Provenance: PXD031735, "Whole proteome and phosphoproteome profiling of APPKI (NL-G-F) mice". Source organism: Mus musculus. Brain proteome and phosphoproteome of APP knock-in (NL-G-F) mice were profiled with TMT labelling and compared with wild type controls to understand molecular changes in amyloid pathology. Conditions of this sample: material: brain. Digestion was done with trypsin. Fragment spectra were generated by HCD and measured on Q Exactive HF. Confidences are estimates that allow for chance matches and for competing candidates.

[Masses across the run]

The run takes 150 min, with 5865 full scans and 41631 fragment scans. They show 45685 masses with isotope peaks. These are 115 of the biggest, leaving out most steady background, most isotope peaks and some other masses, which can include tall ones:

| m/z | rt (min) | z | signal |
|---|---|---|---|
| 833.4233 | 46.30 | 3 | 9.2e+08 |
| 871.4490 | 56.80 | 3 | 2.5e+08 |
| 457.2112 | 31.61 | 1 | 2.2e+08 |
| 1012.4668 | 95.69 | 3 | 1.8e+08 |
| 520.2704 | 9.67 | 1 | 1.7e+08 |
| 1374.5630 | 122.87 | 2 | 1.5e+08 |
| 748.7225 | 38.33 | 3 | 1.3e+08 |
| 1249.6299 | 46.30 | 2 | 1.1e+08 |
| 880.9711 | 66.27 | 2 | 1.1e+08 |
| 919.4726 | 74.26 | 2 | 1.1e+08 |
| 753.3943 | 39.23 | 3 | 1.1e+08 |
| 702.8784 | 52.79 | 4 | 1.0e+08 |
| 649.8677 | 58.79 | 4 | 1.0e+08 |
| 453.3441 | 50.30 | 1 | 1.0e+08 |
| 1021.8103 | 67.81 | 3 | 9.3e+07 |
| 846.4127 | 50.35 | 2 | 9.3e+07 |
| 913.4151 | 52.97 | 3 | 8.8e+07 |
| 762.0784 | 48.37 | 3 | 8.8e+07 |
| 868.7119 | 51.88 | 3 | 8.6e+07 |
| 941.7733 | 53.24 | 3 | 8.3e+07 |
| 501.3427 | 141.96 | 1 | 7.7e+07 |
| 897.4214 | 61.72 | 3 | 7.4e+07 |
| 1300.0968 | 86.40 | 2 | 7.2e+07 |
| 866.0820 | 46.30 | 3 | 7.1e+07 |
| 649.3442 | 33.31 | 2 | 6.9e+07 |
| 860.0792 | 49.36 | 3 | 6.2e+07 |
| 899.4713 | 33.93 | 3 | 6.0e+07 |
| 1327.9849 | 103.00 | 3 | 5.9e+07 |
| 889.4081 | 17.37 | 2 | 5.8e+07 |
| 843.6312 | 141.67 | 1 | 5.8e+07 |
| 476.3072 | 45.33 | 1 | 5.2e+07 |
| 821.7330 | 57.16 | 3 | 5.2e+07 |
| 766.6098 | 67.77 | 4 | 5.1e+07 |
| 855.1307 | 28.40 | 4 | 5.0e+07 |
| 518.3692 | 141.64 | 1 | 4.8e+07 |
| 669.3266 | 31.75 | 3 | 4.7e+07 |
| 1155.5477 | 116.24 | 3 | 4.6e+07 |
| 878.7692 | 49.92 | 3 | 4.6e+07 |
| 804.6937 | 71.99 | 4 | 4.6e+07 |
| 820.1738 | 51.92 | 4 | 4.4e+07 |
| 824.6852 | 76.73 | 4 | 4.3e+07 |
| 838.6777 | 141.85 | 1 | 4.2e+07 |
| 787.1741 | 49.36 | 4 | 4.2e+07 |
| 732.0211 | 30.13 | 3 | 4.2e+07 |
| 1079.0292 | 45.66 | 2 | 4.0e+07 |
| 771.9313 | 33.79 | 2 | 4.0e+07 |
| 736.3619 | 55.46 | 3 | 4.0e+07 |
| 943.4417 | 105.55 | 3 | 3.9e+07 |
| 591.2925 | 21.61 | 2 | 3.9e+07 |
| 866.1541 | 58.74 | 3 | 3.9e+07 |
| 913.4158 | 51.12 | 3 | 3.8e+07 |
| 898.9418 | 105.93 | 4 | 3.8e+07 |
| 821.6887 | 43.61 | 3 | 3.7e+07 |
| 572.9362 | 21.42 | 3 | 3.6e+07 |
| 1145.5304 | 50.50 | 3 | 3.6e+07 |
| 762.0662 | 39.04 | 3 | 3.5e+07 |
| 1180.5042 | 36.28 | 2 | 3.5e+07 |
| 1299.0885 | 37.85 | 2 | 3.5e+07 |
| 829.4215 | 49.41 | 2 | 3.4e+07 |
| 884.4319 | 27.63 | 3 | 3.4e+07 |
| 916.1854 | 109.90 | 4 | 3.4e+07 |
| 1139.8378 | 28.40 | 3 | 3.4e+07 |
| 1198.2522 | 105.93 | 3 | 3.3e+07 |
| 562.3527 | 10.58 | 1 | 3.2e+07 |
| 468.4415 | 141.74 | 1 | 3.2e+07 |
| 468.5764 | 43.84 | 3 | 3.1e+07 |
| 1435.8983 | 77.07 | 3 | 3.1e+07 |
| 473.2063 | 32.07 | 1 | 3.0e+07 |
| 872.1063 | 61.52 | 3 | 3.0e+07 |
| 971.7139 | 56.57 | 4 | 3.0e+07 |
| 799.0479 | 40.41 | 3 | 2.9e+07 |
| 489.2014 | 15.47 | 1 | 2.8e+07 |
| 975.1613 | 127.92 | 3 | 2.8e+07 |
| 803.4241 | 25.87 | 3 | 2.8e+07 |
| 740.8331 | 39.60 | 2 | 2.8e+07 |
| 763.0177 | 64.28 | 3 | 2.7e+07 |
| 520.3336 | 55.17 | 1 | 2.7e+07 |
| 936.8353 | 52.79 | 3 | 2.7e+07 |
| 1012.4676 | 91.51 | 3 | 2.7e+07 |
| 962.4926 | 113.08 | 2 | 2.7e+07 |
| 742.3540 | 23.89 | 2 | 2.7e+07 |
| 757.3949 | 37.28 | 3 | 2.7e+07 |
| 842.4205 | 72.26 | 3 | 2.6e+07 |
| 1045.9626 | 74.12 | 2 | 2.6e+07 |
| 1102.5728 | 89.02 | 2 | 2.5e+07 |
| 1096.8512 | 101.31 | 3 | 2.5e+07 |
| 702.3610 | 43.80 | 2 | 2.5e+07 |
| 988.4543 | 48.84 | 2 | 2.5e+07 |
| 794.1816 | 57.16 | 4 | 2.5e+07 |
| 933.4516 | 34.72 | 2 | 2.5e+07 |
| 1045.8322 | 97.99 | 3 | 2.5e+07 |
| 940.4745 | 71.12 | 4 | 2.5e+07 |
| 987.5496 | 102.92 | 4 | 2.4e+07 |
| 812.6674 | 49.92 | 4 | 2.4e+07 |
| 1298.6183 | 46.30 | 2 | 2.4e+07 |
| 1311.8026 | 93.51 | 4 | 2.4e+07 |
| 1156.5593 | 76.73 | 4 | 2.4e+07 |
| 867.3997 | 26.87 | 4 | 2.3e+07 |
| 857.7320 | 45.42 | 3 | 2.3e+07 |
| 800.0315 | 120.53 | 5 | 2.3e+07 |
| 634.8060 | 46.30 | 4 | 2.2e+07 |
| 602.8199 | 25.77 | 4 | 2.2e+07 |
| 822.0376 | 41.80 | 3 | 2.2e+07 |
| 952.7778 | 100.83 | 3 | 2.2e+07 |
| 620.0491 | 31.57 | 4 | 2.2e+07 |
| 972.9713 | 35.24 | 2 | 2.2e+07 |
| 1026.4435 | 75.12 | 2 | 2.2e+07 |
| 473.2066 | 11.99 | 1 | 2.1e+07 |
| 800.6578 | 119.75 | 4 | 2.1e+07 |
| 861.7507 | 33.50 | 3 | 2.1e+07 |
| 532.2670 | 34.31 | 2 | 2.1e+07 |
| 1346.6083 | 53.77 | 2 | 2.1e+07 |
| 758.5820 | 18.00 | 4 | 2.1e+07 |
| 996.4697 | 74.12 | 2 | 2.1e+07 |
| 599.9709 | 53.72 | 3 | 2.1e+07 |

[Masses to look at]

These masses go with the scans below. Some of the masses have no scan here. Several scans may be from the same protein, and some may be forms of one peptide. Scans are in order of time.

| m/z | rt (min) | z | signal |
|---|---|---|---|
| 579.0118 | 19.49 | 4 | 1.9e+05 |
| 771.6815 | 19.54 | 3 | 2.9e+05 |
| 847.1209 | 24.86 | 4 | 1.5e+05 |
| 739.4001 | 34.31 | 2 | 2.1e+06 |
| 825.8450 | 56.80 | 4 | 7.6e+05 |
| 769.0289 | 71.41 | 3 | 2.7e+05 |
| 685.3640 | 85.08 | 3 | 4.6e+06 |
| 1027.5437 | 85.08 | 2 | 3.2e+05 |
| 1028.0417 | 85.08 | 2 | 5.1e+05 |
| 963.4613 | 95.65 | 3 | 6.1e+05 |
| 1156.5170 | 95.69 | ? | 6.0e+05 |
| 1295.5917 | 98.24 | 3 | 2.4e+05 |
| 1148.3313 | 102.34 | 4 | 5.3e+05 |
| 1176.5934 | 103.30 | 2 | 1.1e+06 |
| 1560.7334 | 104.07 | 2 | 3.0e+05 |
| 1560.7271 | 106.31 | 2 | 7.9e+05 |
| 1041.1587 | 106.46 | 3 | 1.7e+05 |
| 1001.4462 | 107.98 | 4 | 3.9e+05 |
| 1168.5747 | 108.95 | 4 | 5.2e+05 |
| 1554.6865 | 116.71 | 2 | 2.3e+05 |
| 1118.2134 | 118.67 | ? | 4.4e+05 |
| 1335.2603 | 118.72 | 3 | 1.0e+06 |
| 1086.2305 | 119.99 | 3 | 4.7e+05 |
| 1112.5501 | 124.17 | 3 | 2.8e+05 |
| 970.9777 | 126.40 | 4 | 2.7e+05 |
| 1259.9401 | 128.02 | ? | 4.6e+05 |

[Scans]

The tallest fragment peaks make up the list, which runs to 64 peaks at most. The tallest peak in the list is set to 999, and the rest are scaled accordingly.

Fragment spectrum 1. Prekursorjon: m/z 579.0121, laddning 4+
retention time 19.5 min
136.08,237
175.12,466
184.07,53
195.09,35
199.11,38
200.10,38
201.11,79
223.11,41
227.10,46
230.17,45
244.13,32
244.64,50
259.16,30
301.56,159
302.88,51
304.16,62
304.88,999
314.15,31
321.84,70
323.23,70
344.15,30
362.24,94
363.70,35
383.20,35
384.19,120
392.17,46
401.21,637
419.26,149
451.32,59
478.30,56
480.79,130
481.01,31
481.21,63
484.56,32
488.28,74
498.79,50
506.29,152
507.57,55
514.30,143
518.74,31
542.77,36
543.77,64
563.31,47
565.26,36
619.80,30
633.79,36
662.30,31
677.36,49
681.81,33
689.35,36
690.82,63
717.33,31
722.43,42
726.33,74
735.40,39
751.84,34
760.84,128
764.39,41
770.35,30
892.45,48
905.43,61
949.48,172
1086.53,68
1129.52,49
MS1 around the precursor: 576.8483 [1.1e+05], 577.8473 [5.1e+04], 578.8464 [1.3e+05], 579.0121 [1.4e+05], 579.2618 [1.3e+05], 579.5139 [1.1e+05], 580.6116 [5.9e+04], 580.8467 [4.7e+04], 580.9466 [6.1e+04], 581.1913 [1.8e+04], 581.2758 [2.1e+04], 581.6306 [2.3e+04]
Leading candidate: [+304.2071]-GGSGGS[+79.9663]TDSHHGGASYIPER
Estimated probability: 60%
Could also be: [+304.2071]-GGSGGST[+79.9663]DSHHGGASYIPER 25%; [+304.2071]-GGSGGSTDS[+79.9663]HHGGASYIPER 10%
Peak labels (best match):
y3	401.21
y1	175.12
Imm-Y	136.08
y9	949.48
b3	506.29
b2	419.26
y4	514.30
y3-17	384.19
b1	362.24
y3^2	201.11
b14-98^2	726.33
b3-18	488.28
y10	1086.53
y10^2	543.77
b13-98^2	690.82
y2	304.16
b8-98	905.43
a3	478.30
y5	677.36
b10-98	1129.52
y8	892.45
b4	563.31
int. PE	227.10
y6	764.39
int. PE-28	199.11
b10-98^2	565.26
b6-98	689.35
b11-98^2	633.79
int. HG	195.09
y3-18	383.20
b12-98^2	662.30

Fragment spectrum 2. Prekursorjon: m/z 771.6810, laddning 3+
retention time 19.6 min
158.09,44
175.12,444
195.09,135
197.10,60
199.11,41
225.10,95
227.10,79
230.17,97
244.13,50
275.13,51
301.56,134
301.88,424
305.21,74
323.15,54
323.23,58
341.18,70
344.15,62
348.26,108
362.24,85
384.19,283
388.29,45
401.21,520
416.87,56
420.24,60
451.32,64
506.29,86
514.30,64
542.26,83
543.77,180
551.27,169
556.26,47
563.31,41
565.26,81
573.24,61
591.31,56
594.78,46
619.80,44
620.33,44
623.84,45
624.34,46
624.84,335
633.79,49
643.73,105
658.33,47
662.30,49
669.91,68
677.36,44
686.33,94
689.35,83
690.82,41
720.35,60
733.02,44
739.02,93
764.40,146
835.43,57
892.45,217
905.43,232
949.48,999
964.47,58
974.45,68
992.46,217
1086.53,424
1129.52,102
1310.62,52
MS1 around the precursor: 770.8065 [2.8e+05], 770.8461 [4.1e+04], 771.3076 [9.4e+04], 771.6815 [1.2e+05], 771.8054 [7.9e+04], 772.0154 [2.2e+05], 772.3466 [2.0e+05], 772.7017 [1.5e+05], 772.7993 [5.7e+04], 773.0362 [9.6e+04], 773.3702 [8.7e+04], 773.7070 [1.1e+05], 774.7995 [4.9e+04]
Leading candidate: [+304.2071]-GGSGGS[+79.9663]TDSHHGGASYIPER
Estimated probability: 70%
Could also be: [+304.2071]-GGSGGST[+79.9663]DSHHGGASYIPER 25%
Peak labels (best match):
y9	949.48
y3	401.21
y1	175.12
y10	1086.53
y3-17	384.19
b8-98	905.43
b9-98	992.46
y8	892.45
y10^2	543.77
y6	764.40
int. HG	195.09
b10-98	1129.52
int. SH	225.10
p-98^3	739.02
b3	506.29
b1	362.24
b6-98	689.35
b10-98^2	565.26
int. PE	227.10
whole tag	305.21
y4	514.30
int. SH-28	197.10
y7	835.43
int. HGGA	323.15
y12	1310.62
int. HH	275.13
b12-98^2	662.30
b11-98^2	633.79
y1-17	158.09
b5	620.33
y5	677.36
b13-98^2	690.82
int. PE-28	199.11
b4	563.31

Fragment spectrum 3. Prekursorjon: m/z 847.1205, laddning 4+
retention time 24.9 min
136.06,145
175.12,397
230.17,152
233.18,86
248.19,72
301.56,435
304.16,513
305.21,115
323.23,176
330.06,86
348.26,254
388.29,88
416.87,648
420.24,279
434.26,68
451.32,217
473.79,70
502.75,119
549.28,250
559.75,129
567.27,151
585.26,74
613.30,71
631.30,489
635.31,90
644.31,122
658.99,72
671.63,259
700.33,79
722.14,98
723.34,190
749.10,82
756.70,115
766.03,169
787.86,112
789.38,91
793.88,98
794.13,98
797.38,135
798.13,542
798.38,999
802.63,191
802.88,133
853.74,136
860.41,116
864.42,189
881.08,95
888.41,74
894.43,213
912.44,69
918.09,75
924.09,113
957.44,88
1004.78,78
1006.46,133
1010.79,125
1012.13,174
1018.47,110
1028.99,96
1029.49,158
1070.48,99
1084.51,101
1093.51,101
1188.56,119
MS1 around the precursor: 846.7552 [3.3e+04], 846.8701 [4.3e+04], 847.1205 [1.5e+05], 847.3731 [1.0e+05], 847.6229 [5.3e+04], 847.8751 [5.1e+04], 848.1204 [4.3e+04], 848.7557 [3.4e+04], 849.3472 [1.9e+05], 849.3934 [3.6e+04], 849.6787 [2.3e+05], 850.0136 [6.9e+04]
Leading candidate: [+304.2071]-DEPSRDEPSQEAERAPS[+79.9663]QPPS[+79.9663]PTEER
Estimated probability: 98%
Peak labels:
y2	304.16
y5	631.30
y1	175.12
b1	420.24
b2	549.28
y8-98	894.43
b10^2	723.34
b7^2	567.27
y7-98	797.38
b14^3	644.31
b6^2	502.75
whole tag	305.21
b11^2	787.86
b17-98^2	1084.51
b14-17^2	957.44
int. PSRDE	585.26
y5-18	613.30

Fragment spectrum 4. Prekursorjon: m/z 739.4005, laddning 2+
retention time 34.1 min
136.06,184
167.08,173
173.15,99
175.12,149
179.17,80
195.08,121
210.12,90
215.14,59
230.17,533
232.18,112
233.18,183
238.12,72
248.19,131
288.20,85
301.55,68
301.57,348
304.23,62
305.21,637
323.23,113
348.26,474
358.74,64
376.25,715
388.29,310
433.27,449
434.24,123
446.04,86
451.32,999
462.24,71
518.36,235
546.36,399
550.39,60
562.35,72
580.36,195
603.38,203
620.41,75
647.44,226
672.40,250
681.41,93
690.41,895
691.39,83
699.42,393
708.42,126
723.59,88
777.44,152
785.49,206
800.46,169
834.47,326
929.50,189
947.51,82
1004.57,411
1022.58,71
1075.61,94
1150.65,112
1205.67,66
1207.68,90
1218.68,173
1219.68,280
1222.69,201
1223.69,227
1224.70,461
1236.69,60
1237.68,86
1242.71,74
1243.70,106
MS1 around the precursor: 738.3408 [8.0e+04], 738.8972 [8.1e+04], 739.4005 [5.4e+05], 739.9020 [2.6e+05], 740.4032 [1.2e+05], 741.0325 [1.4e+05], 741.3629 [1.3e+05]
Leading candidate: [+304.2071]-AGLGS[+79.9663]QEK[+304.2071]
Estimated probability: 99%
Peak labels:
y1	451.32
p-98^2	690.41
b1	376.25
whole tag	305.21
a1	348.26
b2	433.27
y7-98	1004.57
b3	546.36
y5-98	834.47
b5-98	672.40
a3	518.36
b4	603.38
y2	580.36
b7-98	929.50
b6-98	800.46
y4-98	777.44
y3	708.42
y3-17	691.39
y2-18	562.35

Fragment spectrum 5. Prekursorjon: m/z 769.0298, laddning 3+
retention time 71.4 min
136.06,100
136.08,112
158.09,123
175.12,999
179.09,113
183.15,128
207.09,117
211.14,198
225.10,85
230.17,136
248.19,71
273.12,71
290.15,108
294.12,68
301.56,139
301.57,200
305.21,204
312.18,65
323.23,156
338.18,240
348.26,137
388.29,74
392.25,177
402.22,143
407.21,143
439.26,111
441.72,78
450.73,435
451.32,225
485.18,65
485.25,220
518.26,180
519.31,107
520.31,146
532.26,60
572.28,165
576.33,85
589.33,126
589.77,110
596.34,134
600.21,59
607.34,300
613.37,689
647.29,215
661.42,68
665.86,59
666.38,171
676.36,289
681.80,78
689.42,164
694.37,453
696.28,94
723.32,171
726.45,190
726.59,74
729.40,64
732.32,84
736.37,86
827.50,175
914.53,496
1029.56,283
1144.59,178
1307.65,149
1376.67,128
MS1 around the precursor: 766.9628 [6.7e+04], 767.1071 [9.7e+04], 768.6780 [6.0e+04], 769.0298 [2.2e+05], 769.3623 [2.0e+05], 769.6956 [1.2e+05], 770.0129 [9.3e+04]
Leading candidate: [+304.2071]-SQSSHS[+79.9663]YDDSTLPLIDR
Estimated probability: 90%
Could also be: [+304.2071]-SQSS[+79.9663]HSYDDSTLPLIDR 5%
Peak labels (best match):
y1	175.12
y5	613.37
y8	914.53
b4	694.37
b6-98^2	450.73
b3	607.34
b4-18	676.36
y9	1029.56
b9-98^2	647.29
whole tag	305.21
int. LP	211.14
y6	726.45
y10	1144.59
b1	392.25
y7	827.50
a4	666.38
y11	1307.65
b2	520.31
b5-18^2	407.21
y5-17	596.34
y12-98	1376.67
int. LP-28	183.15
b3-18	589.33
y1-17	158.09
int. SH-18	207.09
Imm-Y	136.08
int. PLID	439.26
b8-98^2	589.77
y2	290.15
b9^2	696.28
p-98^3	736.37
int. SH	225.10
y2-17	273.12
b7-98^2	532.26

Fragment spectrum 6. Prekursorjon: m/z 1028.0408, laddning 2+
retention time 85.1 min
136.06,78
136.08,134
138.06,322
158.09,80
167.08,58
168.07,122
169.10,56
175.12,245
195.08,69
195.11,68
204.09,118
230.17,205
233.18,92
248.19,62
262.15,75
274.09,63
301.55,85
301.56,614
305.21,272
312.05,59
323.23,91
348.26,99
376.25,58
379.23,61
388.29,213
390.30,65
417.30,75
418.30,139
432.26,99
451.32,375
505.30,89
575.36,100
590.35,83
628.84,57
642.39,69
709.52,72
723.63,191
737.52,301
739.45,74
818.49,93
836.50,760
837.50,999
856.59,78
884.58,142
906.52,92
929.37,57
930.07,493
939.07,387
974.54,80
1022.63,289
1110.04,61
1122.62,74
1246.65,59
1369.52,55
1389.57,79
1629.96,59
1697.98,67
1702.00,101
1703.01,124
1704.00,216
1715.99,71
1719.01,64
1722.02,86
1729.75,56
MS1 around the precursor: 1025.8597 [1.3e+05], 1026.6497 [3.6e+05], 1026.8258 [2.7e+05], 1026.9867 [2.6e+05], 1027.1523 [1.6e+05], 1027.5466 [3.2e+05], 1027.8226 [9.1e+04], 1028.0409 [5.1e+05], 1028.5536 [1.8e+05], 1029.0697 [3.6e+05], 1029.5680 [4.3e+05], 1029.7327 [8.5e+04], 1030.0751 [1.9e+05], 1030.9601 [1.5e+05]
Leading candidate: [+304.2071]-K[+304.2071]FS[+79.9663]S[+79.9663]PPPLAVSR at M+1
Estimated probability: 99%
Peak labels:
y8+i	837.50
y8	836.50
b1	737.52
whole tag	305.21
y1	175.12
b2	884.58
int. PPPLAV	575.36
y4	432.26
y8-18	818.49
y1-17	158.09
a2	856.59
y2	262.15
y7	739.45
a1	709.52
y6	642.39
int. PPLA	379.23

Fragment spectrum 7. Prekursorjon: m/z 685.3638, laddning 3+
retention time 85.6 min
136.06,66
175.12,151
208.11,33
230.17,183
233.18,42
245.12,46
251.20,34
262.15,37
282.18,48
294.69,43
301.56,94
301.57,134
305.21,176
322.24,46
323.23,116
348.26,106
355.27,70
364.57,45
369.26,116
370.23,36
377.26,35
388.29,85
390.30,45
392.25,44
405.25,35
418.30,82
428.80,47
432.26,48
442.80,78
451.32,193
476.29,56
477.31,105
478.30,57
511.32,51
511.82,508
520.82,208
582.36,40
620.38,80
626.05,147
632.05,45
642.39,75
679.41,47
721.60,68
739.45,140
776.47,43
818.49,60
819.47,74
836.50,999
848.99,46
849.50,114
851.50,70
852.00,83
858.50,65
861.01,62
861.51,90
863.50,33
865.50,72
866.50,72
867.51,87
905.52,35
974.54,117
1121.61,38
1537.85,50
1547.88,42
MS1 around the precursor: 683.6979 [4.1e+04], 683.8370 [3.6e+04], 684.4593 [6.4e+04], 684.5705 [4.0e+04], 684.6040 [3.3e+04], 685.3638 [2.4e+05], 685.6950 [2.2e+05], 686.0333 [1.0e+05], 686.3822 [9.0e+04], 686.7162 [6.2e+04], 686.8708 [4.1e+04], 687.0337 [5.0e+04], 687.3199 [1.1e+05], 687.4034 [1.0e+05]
Leading candidate: [+304.2071]-K[+304.2071]FS[+79.9663]S[+79.9663]PPPLAVSR
Estimated probability: 99%
Peak labels:
y8	836.50
whole tag	305.21
y1	175.12
y7	739.45
b1^2	369.26
b3-98^2	477.31
b2^2	442.80
y6	642.39
y8-17	819.47
y8-18	818.49
int. PPLAV	478.30
int. PPPLA	476.29
int. PLA	282.18
y4	432.26
y2-17	245.12
y2	262.15
y7^2	370.23
y9-98	905.52
int. PPPL	405.25

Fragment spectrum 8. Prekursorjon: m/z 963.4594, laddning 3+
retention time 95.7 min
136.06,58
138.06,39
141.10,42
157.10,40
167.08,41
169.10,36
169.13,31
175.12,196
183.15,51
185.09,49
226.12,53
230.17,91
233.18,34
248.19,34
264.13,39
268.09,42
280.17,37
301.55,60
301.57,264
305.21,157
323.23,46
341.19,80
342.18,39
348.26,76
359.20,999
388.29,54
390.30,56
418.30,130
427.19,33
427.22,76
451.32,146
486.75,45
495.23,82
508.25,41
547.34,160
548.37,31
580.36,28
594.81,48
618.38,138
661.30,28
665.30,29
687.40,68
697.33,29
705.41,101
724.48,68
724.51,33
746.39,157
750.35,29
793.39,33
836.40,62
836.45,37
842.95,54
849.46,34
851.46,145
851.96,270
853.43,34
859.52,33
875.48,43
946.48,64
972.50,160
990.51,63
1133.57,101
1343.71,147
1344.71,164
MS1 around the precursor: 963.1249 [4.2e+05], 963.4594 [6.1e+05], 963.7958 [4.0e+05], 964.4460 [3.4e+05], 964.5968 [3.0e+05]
Leading candidate: [+304.2071]-LEASTS[+79.9663]DPLPAGGGSVLPGS[+79.9663]RDPSR at M+1
Estimated probability: 55%
Could also be: [+304.2071]-LEAST[+79.9663]SDPLPAGGGSVLPGS[+79.9663]RDPSR at M+1 30%
Peak labels (best match):
y3	359.20
y18-98^2+i	851.96
y1	175.12
b2	547.34
y16-98^2	746.39
whole tag	305.21
y18-98^2	851.46
b3	618.38
b1	418.30
b4	705.41
y3-18	341.19
y8-98^2	427.22
b4-18	687.40
b7-98	990.51
a1	390.30
int. PAG	226.12
int. PS	185.09
b6-98	875.48
int. PA-28	141.10
int. PS-18	167.08
int. PS-28	157.10
y3-17	342.18
int. PA	169.10
y8-98	853.43
int. PAGGGS	427.19

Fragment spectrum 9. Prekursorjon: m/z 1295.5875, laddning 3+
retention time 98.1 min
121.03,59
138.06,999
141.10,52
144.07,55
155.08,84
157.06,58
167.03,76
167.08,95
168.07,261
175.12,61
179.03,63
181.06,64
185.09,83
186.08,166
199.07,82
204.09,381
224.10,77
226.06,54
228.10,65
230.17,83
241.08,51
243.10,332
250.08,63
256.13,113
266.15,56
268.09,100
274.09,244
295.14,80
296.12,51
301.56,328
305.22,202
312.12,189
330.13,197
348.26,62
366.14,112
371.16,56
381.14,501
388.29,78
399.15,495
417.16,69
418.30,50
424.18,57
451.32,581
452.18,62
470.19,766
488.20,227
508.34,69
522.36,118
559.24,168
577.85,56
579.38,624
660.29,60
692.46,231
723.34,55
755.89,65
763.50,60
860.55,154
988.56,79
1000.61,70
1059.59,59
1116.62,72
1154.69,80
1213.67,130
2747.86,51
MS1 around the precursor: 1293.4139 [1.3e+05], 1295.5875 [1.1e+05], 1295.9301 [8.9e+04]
Leading candidate: no confident match

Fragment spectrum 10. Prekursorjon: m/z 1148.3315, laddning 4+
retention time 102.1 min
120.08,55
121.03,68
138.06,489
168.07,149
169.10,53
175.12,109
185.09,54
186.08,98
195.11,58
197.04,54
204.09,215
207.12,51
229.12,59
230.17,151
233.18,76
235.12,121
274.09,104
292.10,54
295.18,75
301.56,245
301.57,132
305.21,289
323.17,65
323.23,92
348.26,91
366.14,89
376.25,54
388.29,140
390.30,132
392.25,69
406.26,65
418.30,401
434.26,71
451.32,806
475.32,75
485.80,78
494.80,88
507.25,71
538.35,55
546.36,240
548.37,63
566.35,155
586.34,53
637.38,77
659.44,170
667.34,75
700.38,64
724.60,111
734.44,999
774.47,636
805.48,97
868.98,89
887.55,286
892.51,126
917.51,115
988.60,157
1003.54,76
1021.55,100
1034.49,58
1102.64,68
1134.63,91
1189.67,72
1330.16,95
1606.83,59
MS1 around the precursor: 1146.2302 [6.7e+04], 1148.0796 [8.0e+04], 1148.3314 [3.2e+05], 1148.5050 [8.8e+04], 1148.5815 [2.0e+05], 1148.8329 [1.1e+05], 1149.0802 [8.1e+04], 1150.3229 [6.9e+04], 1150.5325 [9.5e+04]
Leading candidate: [+304.2071]-IGALDLTNSSSSSS[+79.9663]PTTTTHSPAASPPPHTAVLESAPADK[+304.2071] at M+1
Estimated probability: 25%
Could also be: [+304.2071]-IGALDLTNSSSSSSPTTTTHS[+79.9663]PAASPPPHTAVLESAPADK[+304.2071] at M+1 20%; [+304.2071]-IGALDLTNSSSSSSPTTTTHSPAAS[+79.9663]PPPHTAVLESAPADK[+304.2071] at M+1 15%; [+304.2071]-IGALDLTNSSSSS[+79.9663]SPTTTTHSPAASPPPHTAVLESAPADK[+304.2071] at M+1 5%
Peak labels (best match):
y4	734.44
y1	451.32
b5	774.47
b1	418.30
whole tag	305.21
b6	887.55
b3	546.36
b4	659.44
b7	988.60
y2	566.35
a1	390.30
y6	892.51
int. PH	235.12
y15^2	917.51
y7	1021.55
y5	805.48
y8	1134.63
y14^2	868.98
y3	637.38
y7-18	1003.54
b2	475.32
b9	1189.67
b8	1102.64
int. LD	229.12
b14-98	1606.83
int. PP	195.11
int. SP	185.09
int. PA	169.10
int. PH-28	207.12

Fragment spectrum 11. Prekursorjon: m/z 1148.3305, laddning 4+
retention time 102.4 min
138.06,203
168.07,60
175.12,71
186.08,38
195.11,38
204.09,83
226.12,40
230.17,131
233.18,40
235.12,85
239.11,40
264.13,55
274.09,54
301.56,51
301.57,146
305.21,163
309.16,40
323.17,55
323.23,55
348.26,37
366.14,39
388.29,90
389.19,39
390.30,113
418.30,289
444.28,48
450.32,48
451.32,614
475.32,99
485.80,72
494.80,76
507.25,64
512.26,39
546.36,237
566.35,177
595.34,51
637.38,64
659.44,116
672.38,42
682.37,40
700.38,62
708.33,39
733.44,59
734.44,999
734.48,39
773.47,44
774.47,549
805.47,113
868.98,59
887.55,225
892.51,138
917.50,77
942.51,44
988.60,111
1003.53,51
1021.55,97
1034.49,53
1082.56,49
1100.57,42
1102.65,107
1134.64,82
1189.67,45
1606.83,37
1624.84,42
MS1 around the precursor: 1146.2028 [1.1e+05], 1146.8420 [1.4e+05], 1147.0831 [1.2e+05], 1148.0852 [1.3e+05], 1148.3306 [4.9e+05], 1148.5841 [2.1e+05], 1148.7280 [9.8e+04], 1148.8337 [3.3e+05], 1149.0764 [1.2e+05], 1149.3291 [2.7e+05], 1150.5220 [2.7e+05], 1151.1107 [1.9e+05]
Leading candidate: [+304.2071]-IGALDLTNSSSSSSPTTTTHS[+79.9663]PAASPPPHTAVLESAPADK[+304.2071] at M+1
Estimated probability: 35%
Could also be: [+304.2071]-IGALDLTNSSSSSSPTTTTHSPAAS[+79.9663]PPPHTAVLESAPADK[+304.2071] at M+1 30%; [+304.2071]-IGALDLTNSSSSSSPT[+79.9663]TTTHSPAASPPPHTAVLESAPADK[+304.2071] at M+1 5%; [+304.2071]-IGALDLTNSSSSSS[+79.9663]PTTTTHSPAASPPPHTAVLESAPADK[+304.2071] at M+1 5%
Peak labels (best match):
y4	734.44
y1	451.32
b5	774.47
b1	418.30
b3	546.36
b6	887.55
y2	566.35
whole tag	305.21
y6	892.51
b4	659.44
a1	390.30
y5	805.47
b7	988.60
b8	1102.65
b2	475.32
y7	1021.55
int. PH	235.12
y8	1134.64
y15^2	917.50
y3	637.38
y14^2	868.98
y7-18	1003.53
b9	1189.67
b14	1624.84
int. TH	239.11
int. PP	195.11
b14-18	1606.83

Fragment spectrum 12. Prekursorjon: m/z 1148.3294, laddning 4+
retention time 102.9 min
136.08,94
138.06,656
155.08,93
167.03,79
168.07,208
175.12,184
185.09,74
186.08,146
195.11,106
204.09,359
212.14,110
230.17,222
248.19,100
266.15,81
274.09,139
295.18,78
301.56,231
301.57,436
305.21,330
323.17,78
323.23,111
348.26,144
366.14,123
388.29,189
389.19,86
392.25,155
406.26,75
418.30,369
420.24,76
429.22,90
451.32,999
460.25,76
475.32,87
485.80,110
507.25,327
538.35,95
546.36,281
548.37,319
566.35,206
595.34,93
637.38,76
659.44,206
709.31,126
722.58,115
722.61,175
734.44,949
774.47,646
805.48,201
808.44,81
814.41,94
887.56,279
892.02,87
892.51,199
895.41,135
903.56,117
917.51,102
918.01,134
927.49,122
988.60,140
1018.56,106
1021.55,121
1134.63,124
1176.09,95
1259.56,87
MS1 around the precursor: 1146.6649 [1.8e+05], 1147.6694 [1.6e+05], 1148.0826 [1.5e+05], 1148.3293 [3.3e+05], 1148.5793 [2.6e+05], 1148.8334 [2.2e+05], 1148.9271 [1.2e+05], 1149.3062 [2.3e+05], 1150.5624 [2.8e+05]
Leading candidate: [+304.2071]-IGALDLTNSSSSSSPTTTTHSPAAS[+79.9663]PPPHTAVLESAPADK[+304.2071] at M+1
Estimated probability: 20%
Could also be: [+304.2071]-IGALDLTNSSSSSSPTTTTHS[+79.9663]PAASPPPHTAVLESAPADK[+304.2071] at M+1 20%; [+304.2071]-IGALDLTNSSSSSS[+79.9663]PTTTTHSPAASPPPHTAVLESAPADK[+304.2071] at M+1 20%
Peak labels (best match):
y1	451.32
y4	734.44
b5	774.47
b1	418.30
whole tag	305.21
b3	546.36
b6	887.56
y2	566.35
b4	659.44
y5	805.48
y6	892.51
b7	988.60
y15^2+i	918.01
y8	1134.63
y7	1021.55
int. PP	195.11
y15^2	917.51
int. PPPH	429.22
b2	475.32
y3	637.38
int. SP	185.09

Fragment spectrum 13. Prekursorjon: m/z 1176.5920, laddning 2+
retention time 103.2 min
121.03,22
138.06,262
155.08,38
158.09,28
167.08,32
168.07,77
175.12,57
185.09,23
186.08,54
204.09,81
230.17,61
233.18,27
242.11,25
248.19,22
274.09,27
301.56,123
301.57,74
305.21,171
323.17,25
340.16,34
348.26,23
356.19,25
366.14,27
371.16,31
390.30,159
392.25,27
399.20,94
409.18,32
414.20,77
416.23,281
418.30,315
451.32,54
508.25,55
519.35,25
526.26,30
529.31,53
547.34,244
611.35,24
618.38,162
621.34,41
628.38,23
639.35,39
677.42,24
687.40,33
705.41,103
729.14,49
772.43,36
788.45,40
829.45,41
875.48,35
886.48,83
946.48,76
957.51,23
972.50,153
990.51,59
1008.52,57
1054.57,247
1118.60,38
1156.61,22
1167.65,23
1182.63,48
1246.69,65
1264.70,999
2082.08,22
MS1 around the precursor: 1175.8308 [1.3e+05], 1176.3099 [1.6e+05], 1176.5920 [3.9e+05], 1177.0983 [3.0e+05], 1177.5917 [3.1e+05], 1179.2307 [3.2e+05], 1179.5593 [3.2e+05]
Leading candidate: [+304.2071]-LEASTS[+79.9663]DPLPAGGGSVLPGSR
Estimated probability: 55%
Could also be: [+304.2071]-LEAST[+79.9663]SDPLPAGGGSVLPGSR 40%
Peak labels (best match):
y14	1264.70
b1	418.30
y4	416.23
y12	1054.57
b2	547.34
whole tag	305.21
b3	618.38
a1	390.30
b4	705.41
y4-17	399.20
y10	886.48
y14-18	1246.69
b7-98	990.51
y1	175.12
y5	529.31
y9	829.45
b5-18	788.45
int. PG	155.08
y8	772.43
b6-98	875.48
int. PAGGG	340.16
b4-18	687.40
y1-17	158.09
a2	519.35
int. PGS	242.11
y6-17	611.35
a4	677.42
y6	628.38
y13	1167.65
y11	957.51

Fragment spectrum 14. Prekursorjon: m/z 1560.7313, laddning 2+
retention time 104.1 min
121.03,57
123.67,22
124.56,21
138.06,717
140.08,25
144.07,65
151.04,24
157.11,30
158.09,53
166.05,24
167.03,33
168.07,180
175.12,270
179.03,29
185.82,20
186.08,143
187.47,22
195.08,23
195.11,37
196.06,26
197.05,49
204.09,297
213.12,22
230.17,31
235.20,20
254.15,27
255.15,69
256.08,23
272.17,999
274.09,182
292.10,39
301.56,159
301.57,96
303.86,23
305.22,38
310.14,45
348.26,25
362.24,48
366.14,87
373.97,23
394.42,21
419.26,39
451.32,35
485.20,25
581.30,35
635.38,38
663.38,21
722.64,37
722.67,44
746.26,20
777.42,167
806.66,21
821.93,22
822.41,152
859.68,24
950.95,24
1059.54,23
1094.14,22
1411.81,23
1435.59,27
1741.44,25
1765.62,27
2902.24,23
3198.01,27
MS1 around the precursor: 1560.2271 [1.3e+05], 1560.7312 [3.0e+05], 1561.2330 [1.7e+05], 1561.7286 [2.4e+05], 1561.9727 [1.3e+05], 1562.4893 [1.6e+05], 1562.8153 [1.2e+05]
Leading candidate: [+304.2071]-GGPFNPGSGGPLPASSPSS[+79.9663]FDGPSPPDPR at M+1
Estimated probability: 45%
Could also be: [+304.2071]-GGPFNPGSGGPLPASSPS[+79.9663]SFDGPSPPDPR at M+1 25%; [+304.2071]-GGPFNPGSGGPLPASS[+79.9663]PSSFDGPSPPDPR at M+1 10%
Peak labels (best match):
y2	272.17
y1	175.12
b5	777.42
y8	822.41
y2-17	255.15
y1-17	158.09
b1	362.24
int. PPD	310.14
b2	419.26
whole tag	305.22
a4	635.38
y5	581.30
y1-18	157.11
y13	1435.59
b4	663.38

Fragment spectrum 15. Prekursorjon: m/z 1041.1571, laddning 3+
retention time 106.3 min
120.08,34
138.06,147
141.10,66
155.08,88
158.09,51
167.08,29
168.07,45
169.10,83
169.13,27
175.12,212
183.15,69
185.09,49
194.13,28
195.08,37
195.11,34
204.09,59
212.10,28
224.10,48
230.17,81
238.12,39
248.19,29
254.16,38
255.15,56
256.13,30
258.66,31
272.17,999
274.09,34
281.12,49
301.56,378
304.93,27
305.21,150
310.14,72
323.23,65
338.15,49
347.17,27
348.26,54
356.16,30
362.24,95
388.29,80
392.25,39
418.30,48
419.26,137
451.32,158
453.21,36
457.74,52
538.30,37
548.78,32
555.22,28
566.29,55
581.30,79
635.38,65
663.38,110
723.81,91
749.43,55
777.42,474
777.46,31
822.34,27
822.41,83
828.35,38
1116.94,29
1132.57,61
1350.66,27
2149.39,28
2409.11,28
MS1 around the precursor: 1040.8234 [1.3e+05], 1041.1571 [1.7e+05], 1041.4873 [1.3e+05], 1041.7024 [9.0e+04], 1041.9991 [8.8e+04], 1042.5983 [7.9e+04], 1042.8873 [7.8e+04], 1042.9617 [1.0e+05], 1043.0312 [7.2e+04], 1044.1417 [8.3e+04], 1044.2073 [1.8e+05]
Leading candidate: [+304.2071]-GGPFNPGSGGPLPASS[+79.9663]PSSFDGPSPPDPR at M+2
Estimated probability: 35%
Could also be: [+304.2071]-GGPFNPGSGGPLPASSPSS[+79.9663]FDGPSPPDPR at M+2 25%; [+304.2071]-GGPFNPGSGGPLPASSPS[+79.9663]SFDGPSPPDPR at M+2 15%; [+304.2071]-GGPFNPGSGGPLPAS[+79.9663]SPSSFDGPSPPDPR at M+2 10%
Peak labels (best match):
y2	272.17
b5	777.42
y1	175.12
whole tag	305.21
b2	419.26
b4	663.38
b1	362.24
int. GP	155.08
y8	822.41
int. PA	169.10
y5	581.30
int. PPD	310.14
int. PA-28	141.10
a4	635.38
b10	1132.57
y2-17	255.15
a5	749.43
y1-17	158.09
int. PS	185.09
int. PAS-18	238.12
y2-18	254.16
int. PGSGGP	453.21
Imm-F	120.08
int. PP	195.11
int. PAS	256.13
int. NPGS	356.16
int. PS-18	167.08
int. NP	212.10

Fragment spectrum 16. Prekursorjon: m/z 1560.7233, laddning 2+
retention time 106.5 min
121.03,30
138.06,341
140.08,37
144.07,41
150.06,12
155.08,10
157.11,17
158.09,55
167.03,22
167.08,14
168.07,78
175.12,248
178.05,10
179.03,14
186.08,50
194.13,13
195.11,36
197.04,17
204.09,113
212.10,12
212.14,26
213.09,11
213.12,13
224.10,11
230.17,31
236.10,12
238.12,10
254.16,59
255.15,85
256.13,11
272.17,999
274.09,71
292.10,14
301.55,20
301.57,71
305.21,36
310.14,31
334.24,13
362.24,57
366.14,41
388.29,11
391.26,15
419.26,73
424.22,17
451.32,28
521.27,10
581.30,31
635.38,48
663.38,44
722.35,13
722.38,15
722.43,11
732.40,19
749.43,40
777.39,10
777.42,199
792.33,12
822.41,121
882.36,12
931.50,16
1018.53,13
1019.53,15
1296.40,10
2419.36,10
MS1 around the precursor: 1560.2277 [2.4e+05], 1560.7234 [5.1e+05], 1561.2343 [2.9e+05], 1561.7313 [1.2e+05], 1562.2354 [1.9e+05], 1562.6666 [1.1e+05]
Leading candidate: [+304.2071]-GGPFNPGSGGPLPASS[+79.9663]PSSFDGPSPPDPR at M+1
Estimated probability: 50%
Could also be: [+304.2071]-GGPFNPGSGGPLPASSPSS[+79.9663]FDGPSPPDPR at M+1 15%; [+304.2071]-GGPFNPGSGGPLPAS[+79.9663]SPSSFDGPSPPDPR at M+1 10%; [+304.2071]-GGPFNPGSGGPLPASSPS[+79.9663]SFDGPSPPDPR at M+1 10%
Peak labels (best match):
y2	272.17
y1	175.12
b5	777.42
y8	822.41
y2-17	255.15
b2	419.26
y2-18	254.16
b1	362.24
y1-17	158.09
a4	635.38
b4	663.38
a5	749.43
int. PP	195.11
whole tag	305.21
int. PPD	310.14
y5	581.30
y1-18	157.11
b7	931.50
b8+i	1019.53
a2	391.26
a1	334.24
b8	1018.53
int. NP	212.10
int. PAS	256.13
int. PD	213.09
int. PAS-18	238.12
int. GP	155.08

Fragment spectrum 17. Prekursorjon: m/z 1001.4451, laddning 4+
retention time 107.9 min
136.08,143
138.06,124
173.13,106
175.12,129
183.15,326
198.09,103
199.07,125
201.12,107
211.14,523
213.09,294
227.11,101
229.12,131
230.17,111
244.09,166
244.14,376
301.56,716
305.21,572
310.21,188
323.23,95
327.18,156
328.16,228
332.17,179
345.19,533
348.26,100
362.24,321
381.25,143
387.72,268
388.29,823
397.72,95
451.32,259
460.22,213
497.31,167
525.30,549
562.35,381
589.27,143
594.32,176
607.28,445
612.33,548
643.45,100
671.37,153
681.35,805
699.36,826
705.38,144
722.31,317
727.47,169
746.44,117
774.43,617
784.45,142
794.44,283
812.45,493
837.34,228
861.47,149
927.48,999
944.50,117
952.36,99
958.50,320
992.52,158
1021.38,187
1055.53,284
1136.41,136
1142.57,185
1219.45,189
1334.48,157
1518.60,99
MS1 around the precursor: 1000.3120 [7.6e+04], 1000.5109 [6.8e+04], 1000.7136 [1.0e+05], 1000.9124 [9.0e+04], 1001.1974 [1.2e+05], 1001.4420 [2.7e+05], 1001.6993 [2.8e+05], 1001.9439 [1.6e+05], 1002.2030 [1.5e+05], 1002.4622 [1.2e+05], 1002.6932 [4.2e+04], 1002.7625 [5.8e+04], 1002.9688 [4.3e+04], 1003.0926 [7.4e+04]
Leading candidate: [+304.2071]-GYSSLDQSPDEK[+304.2071]PLVALDTDS[+79.9663]DDDFDM[+15.9949]S[+79.9663]R
Estimated probability: 65%
Could also be: [+304.2071]-GYSSLDQSPDEK[+304.2071]PLVALDT[+79.9663]DSDDDFDM[+15.9949]S[+79.9663]R 20%
Peak labels (best match):
b6	927.48
b4	699.36
b4-18	681.35
int. PDEK[+304.2071]	774.43
whole tag	305.21
b2	525.30
b3	612.33
b5	812.45
y2-98	244.14
b1	362.24
b12^2	958.50
b7	1055.53
b5-18	794.44
int. PLV	310.21
b8	1142.57
b3-18	594.32
a2	497.31
a4	671.37
int. PLVA	381.25
Imm-Y	136.08
a5	784.45
y1	175.12
int. K[+304.2071]PL	643.45

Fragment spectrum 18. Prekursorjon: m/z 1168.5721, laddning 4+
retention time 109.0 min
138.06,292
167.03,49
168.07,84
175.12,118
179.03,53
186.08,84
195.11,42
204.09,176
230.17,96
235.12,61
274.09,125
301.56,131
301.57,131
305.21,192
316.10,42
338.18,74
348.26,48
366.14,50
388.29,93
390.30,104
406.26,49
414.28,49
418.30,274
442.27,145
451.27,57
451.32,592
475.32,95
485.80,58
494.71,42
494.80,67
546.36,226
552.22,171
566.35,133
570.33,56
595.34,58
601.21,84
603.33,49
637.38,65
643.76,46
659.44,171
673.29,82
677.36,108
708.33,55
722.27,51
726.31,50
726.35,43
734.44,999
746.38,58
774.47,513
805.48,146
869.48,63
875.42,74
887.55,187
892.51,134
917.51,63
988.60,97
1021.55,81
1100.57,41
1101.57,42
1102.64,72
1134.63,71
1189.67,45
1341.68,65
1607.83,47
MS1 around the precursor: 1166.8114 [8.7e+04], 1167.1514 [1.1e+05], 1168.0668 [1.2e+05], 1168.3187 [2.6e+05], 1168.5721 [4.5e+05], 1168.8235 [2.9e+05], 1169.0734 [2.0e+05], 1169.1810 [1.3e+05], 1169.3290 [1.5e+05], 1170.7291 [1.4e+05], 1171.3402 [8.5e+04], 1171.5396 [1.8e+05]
Leading candidate: [+304.2071]-IGALDLTNSSSSSSPTTTTHS[+79.9663]PAAS[+79.9663]PPPHTAVLESAPADK[+304.2071] at M+2
Estimated probability: 15%
Could also be: [+304.2071]-IGALDLTNSSSSSS[+79.9663]PTTTTHSPAAS[+79.9663]PPPHTAVLESAPADK[+304.2071] at M+2 10%; [+304.2071]-IGALDLTNSSSSSS[+79.9663]PTTTTHS[+79.9663]PAASPPPHTAVLESAPADK[+304.2071] at M+2 10%
Peak labels (best match):
y4	734.44
y1	451.32
b5	774.47
b1	418.30
b3	546.36
whole tag	305.21
b6	887.55
b4	659.44
y5	805.48
y6	892.51
y2	566.35
a1	390.30
b7	988.60
b2	475.32
y7	1021.55
b8	1102.64
y8	1134.63
y3	637.38
y15^2	917.51
int. PH	235.12
int. PPHTAV	603.33
b9	1189.67
int. PP	195.11

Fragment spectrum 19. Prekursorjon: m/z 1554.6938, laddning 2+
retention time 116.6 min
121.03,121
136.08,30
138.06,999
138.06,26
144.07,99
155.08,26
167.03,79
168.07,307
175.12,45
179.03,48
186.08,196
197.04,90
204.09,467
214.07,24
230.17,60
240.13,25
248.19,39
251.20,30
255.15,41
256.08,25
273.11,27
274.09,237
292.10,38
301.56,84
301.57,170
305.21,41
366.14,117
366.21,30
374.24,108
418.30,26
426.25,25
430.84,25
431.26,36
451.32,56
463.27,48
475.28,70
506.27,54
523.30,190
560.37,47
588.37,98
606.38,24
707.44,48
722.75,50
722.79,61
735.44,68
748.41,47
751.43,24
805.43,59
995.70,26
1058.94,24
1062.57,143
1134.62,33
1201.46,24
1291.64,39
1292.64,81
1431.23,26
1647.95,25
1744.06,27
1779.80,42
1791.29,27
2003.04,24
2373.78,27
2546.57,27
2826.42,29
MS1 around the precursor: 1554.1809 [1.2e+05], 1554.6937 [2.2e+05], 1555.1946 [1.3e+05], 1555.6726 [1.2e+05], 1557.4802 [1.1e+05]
Leading candidate: [+304.2071]-S[+79.9663]TLFLS[+79.9663]TDAGDEDGGDSGLGPGAPPGPR at M+1
Estimated probability: 50%
Could also be: [+304.2071]-S[+79.9663]TLFLST[+79.9663]DAGDEDGGDSGLGPGAPPGPR at M+1 30%
Peak labels (best match):
y5	523.30
y12	1062.57
b3-98	588.37
y15+i	1292.64
b2-98	475.28
b4-98	735.44
y9	805.43
y5-17	506.27
y8	748.41
y1	175.12
whole tag	305.21
y2-17	255.15
y15	1291.64
y4	426.25

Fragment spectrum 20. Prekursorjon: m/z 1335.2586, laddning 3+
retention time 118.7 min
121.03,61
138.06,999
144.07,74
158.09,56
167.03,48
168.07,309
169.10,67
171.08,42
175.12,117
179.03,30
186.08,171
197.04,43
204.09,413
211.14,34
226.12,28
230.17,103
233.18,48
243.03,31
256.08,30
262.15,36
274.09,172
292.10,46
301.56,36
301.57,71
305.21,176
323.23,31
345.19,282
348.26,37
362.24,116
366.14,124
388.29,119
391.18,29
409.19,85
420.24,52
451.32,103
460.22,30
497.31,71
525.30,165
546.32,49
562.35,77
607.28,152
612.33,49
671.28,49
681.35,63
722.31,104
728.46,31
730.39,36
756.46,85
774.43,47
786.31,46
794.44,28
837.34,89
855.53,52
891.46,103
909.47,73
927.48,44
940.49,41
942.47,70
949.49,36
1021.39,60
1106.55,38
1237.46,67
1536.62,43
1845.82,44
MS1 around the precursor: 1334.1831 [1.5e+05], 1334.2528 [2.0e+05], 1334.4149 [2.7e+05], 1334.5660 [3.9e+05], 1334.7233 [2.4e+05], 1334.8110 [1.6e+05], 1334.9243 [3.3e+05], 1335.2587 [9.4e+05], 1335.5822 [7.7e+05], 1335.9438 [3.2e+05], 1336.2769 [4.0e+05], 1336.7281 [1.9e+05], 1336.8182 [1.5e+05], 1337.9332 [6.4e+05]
Leading candidate: [+304.2071]-GYSSLDQS[+79.9663]PDEK[+304.2071]PLVALDTDS[+79.9663]DDDFDM[+15.9949]SR at M+1
Estimated probability: 40%
Could also be: [+304.2071]-GYSSLDQS[+79.9663]PDEK[+304.2071]PLVALDT[+79.9663]DSDDDFDM[+15.9949]SR at M+1 35%; [+304.2071]-GYSS[+79.9663]LDQSPDEK[+304.2071]PLVALDTDS[+79.9663]DDDFDM[+15.9949]SR at M+1 5%; [+304.2071]-GYSS[+79.9663]LDQSPDEK[+304.2071]PLVALDT[+79.9663]DSDDDFDM[+15.9949]SR at M+1 5%
Peak labels (best match):
y3-64	345.19
whole tag	305.21
b2	525.30
y5-64	607.28
y1	175.12
b1	362.24
y6-64	722.31
y7-64	837.34
y3	409.19
b6-18	909.47
a2	497.31
b4-18	681.35
y1-17	158.09
b3	612.33
y5	671.28
y6	786.31
b6	927.48
b12-98^2	949.49
y2	262.15
y4-64	460.22
y3-18	391.18
b5-18	794.44

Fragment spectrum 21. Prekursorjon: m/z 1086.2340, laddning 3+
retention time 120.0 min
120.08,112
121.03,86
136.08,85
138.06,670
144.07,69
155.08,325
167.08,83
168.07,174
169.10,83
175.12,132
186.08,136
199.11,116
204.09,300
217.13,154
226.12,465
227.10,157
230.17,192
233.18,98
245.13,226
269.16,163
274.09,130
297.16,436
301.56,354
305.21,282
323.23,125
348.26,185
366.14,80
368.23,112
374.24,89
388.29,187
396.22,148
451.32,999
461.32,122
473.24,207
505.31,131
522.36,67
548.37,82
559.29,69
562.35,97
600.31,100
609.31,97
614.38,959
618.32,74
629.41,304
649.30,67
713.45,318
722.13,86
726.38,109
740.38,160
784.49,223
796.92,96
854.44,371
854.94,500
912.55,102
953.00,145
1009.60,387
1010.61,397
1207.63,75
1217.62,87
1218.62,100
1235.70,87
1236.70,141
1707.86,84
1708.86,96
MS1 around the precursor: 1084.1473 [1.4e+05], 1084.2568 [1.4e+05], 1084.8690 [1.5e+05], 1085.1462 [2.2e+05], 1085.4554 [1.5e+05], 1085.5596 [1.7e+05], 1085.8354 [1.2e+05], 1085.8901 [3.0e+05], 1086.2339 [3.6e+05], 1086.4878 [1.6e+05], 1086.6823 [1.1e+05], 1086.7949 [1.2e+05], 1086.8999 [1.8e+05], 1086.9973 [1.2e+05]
Leading candidate: [+304.2071]-RVSGGSGSSSS[+79.9663]PFLDLTPEPGAAVYK[+304.2071] at M+2
Estimated probability: 50%
Could also be: [+304.2071]-RVSGGSGSSS[+79.9663]SPFLDLTPEPGAAVYK[+304.2071] at M+2 10%; [+304.2071]-RVSGGSGSS[+79.9663]SSPFLDLTPEPGAAVYK[+304.2071] at M+2 10%; [+304.2071]-RVSGGSGS[+79.9663]SSSPFLDLTPEPGAAVYK[+304.2071] at M+2 10%
Peak labels (best match):
y1	451.32
y2	614.38
b15-98^2+i	854.94
int. PGA	226.12
int. PGAA	297.16
y7+i	1010.61
y7	1009.60
b15-98^2	854.44
y3	713.45
b3-18	629.41
whole tag	305.21
y4	784.49
int. PFLD	473.24
b13-98^2	740.38
int. PGAAV	396.22
y9+i	1236.70
y7^2	505.31
b1	461.32
Imm-F	120.08
y6	912.55
b14-98^2	796.92
b15-98+i	1708.86
y9	1235.70
Imm-Y	136.08
b15-98	1707.86
b11-98^2	618.32
int. PGAAVY	559.29

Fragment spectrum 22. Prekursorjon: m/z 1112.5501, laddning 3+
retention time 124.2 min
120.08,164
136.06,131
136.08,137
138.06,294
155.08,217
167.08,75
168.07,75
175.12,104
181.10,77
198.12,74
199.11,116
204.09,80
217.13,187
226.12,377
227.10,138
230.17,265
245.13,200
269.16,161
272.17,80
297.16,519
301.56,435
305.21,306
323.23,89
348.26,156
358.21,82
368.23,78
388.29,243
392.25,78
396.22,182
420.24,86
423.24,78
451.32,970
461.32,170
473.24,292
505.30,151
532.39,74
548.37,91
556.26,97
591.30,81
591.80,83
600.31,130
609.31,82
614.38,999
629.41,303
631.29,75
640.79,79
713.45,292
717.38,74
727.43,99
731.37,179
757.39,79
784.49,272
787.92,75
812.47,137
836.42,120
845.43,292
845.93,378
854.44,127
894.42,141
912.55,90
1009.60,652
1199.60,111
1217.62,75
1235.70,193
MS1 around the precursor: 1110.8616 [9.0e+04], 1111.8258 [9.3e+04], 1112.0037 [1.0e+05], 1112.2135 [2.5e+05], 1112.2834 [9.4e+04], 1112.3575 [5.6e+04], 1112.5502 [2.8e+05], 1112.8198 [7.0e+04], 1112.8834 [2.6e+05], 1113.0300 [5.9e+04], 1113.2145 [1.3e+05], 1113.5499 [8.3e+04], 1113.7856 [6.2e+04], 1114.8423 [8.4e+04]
Leading candidate: [+304.2071]-RVSGGSGSSSS[+79.9663]PFLDLT[+79.9663]PEPGAAVYK[+304.2071] at M+1
Estimated probability: 15%
Could also be: [+304.2071]-RVSGGSGSSS[+79.9663]S[+79.9663]PFLDLTPEPGAAVYK[+304.2071] at M+1 10%; [+304.2071]-RVSGGSGSS[+79.9663]SS[+79.9663]PFLDLTPEPGAAVYK[+304.2071] at M+1 5%; [+304.2071]-RVS[+79.9663]GGSGSSSS[+79.9663]PFLDLTPEPGAAVYK[+304.2071] at M+1 5%
Peak labels (best match):
y2	614.38
y1	451.32
y7	1009.60
int. PGAA	297.16
int. PGA	226.12
whole tag	305.21
b3-18	629.41
int. PFLD	473.24
y3	713.45
y4	784.49
y9	1235.70
int. PGAAV	396.22
b1	461.32
Imm-F	120.08
y7^2	505.30
b15-18^2	894.42
Imm-Y	136.08
b15-98^2	854.44
y6	912.55
int. PFL	358.21
a2	532.39

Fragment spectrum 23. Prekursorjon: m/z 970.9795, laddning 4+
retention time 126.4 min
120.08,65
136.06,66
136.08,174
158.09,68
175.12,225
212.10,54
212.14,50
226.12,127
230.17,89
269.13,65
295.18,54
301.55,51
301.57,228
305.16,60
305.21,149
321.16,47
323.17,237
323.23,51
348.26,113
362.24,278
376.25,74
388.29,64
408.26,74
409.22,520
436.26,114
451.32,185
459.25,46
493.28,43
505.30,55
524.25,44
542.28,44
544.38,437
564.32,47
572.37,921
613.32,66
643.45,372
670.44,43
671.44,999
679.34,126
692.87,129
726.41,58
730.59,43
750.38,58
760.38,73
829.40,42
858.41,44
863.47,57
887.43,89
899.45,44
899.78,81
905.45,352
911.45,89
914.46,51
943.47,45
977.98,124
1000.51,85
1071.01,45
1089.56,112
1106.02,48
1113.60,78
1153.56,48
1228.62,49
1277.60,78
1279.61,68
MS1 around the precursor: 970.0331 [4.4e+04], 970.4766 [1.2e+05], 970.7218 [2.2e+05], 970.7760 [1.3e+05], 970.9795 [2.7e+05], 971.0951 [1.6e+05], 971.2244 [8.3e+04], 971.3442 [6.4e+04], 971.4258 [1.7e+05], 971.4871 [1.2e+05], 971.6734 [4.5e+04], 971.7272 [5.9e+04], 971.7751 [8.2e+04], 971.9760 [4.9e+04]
Leading candidate: [+304.2071]-GPLVPPQIGADGLY[+79.9663]SSLPNGLGGT[+79.9663]PEHLAM[+15.9949]HFR at M+2
Estimated probability: 15%
Could also be: [+304.2071]-GPLVPPQIGADGLYS[+79.9663]SLPNGLGGT[+79.9663]PEHLAM[+15.9949]HFR at M+2 10%; [+304.2071]-GPLVPPQIGADGLYSS[+79.9663]LPNGLGGT[+79.9663]PEHLAM[+15.9949]HFR at M+2 10%; [+304.2071]-GPLVPPQIGADGLYS[+79.9663]S[+79.9663]LPNGLGGTPEHLAM[+15.9949]HFR at M+2 10%
Peak labels (best match):
b4	671.44
b3	572.37
a3	544.38
a4	643.45
b1	362.24
int. PPQ	323.17
y1	175.12
Imm-Y	136.08
whole tag	305.21
int. PPQI	436.26
y9-64	1089.56
y1-17	158.09
y5-64	613.32
Imm-F	120.08
int. PNG	269.13
y2-17	305.16
y6-64	726.41
y7-64	863.47
y9	1153.56
int. PPQIGA	564.32
y3	459.25
y4-64	542.28
int. PPQIG	493.28

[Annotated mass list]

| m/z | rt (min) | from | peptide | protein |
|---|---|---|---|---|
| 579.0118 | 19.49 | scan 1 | [+304.2071]-GGSGGS[+79.9663]TDSHHGGASYIPER (site uncertain) | Shank1 |
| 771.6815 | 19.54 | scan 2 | [+304.2071]-GGSGGS[+79.9663]TDSHHGGASYIPER (site uncertain) | Shank1 |
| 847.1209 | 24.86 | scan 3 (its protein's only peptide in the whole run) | [+304.2071]-DEPSRDEPSQEAERAPS[+79.9663]QPPS[+79.9663]PTEER | Gemin5 (rests on one peptide) |
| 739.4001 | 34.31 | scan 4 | [+304.2071]-AGLGS[+79.9663]QEK[+304.2071] | Shank1 |
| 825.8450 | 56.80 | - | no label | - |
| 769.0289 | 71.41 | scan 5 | [+304.2071]-SQSSHS[+79.9663]YDDSTLPLIDR (site uncertain) | Ctnnd1 |
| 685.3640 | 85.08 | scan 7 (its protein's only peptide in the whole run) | [+304.2071]-K[+304.2071]FS[+79.9663]S[+79.9663]PPPLAVSR | Rasgrf2 (rests on one peptide) |
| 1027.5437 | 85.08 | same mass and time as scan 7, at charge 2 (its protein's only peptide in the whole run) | [+304.2071]-K[+304.2071]FS[+79.9663]S[+79.9663]PPPLAVSR | Rasgrf2 (rests on one peptide) |
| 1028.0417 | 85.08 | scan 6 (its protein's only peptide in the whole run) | [+304.2071]-K[+304.2071]FS[+79.9663]S[+79.9663]PPPLAVSR at M+1 | Rasgrf2 (rests on one peptide) |
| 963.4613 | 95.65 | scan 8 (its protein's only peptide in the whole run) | [+304.2071]-LEASTS[+79.9663]DPLPAGGGSVLPGS[+79.9663]RDPSR at M+1 (site uncertain) | Psd (rests on one peptide) |
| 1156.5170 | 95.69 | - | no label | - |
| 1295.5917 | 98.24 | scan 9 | no label | - |
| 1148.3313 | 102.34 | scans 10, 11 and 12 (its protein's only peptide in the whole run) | [+304.2071]-IGALDLTNSSSSSSPTTTTHS[+79.9663]PAASPPPHTAVLESAPADK[+304.2071] at M+1 (only a guess) | Rasgrf2, if the peptide is right (rests on one peptide) |
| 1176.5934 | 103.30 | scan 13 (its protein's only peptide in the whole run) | [+304.2071]-LEASTS[+79.9663]DPLPAGGGSVLPGSR (site uncertain) | Psd (rests on one peptide) |
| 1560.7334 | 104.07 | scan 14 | [+304.2071]-GGPFNPGSGGPLPASSPSS[+79.9663]FDGPSPPDPR at M+1 (only a guess) | Shank1, if the peptide is right |
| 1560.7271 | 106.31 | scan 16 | [+304.2071]-GGPFNPGSGGPLPASS[+79.9663]PSSFDGPSPPDPR at M+1 (site uncertain) | Shank1 |
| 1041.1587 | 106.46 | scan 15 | [+304.2071]-GGPFNPGSGGPLPASS[+79.9663]PSSFDGPSPPDPR at M+2 (site uncertain) | Shank1 |
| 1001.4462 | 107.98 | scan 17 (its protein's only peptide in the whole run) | [+304.2071]-GYSSLDQSPDEK[+304.2071]PLVALDTDS[+79.9663]DDDFDM[+15.9949]S[+79.9663]R (site uncertain) | Fam219a (rests on one peptide) |
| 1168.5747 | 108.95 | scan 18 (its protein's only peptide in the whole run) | [+304.2071]-IGALDLTNSSSSSSPTTTTHS[+79.9663]PAAS[+79.9663]PPPHTAVLESAPADK[+304.2071] at M+2 (only a guess) | Rasgrf2, if the peptide is right (rests on one peptide) |
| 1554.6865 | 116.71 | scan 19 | [+304.2071]-S[+79.9663]TLFLS[+79.9663]TDAGDEDGGDSGLGPGAPPGPR at M+1 (site uncertain) | Shank1 |
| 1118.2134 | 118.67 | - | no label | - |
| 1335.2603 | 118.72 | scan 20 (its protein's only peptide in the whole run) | [+304.2071]-GYSSLDQS[+79.9663]PDEK[+304.2071]PLVALDTDS[+79.9663]DDDFDM[+15.9949]SR at M+1 (site uncertain) | Fam219a (rests on one peptide) |
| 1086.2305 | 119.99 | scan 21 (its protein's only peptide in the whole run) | [+304.2071]-RVSGGSGSSSS[+79.9663]PFLDLTPEPGAAVYK[+304.2071] at M+2 (only a guess) | Psd, if the peptide is right (rests on one peptide) |
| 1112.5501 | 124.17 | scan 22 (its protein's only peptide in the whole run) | [+304.2071]-RVSGGSGSSSS[+79.9663]PFLDLT[+79.9663]PEPGAAVYK[+304.2071] at M+1 (only a guess) | Psd, if the peptide is right (rests on one peptide) |
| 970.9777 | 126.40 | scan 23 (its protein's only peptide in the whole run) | [+304.2071]-GPLVPPQIGADGLY[+79.9663]SSLPNGLGGT[+79.9663]PEHLAM[+15.9949]HFR at M+2 (only a guess) | Psd, if the peptide is right (rests on one peptide) |
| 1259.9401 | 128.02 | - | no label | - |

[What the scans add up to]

- Scans 1, 2, 4, 15, 16 and 19: 4 peptides of SH3 and multiple ankyrin repeat domains protein 1 (Shank1, D3YZU1). These scans cover residues 959-987, 1258-1285, 1430-1437 and 1902-1921 of its 2167 residues. Scan 14 may belong here too.
- Scans 8 and 13: 2 peptides of PH and SEC7 domain-containing protein 1 (Psd, Q5DTT2). These scans cover residues 151-175 of its 1024 residues. Scans 21, 22 and 23 may belong here too.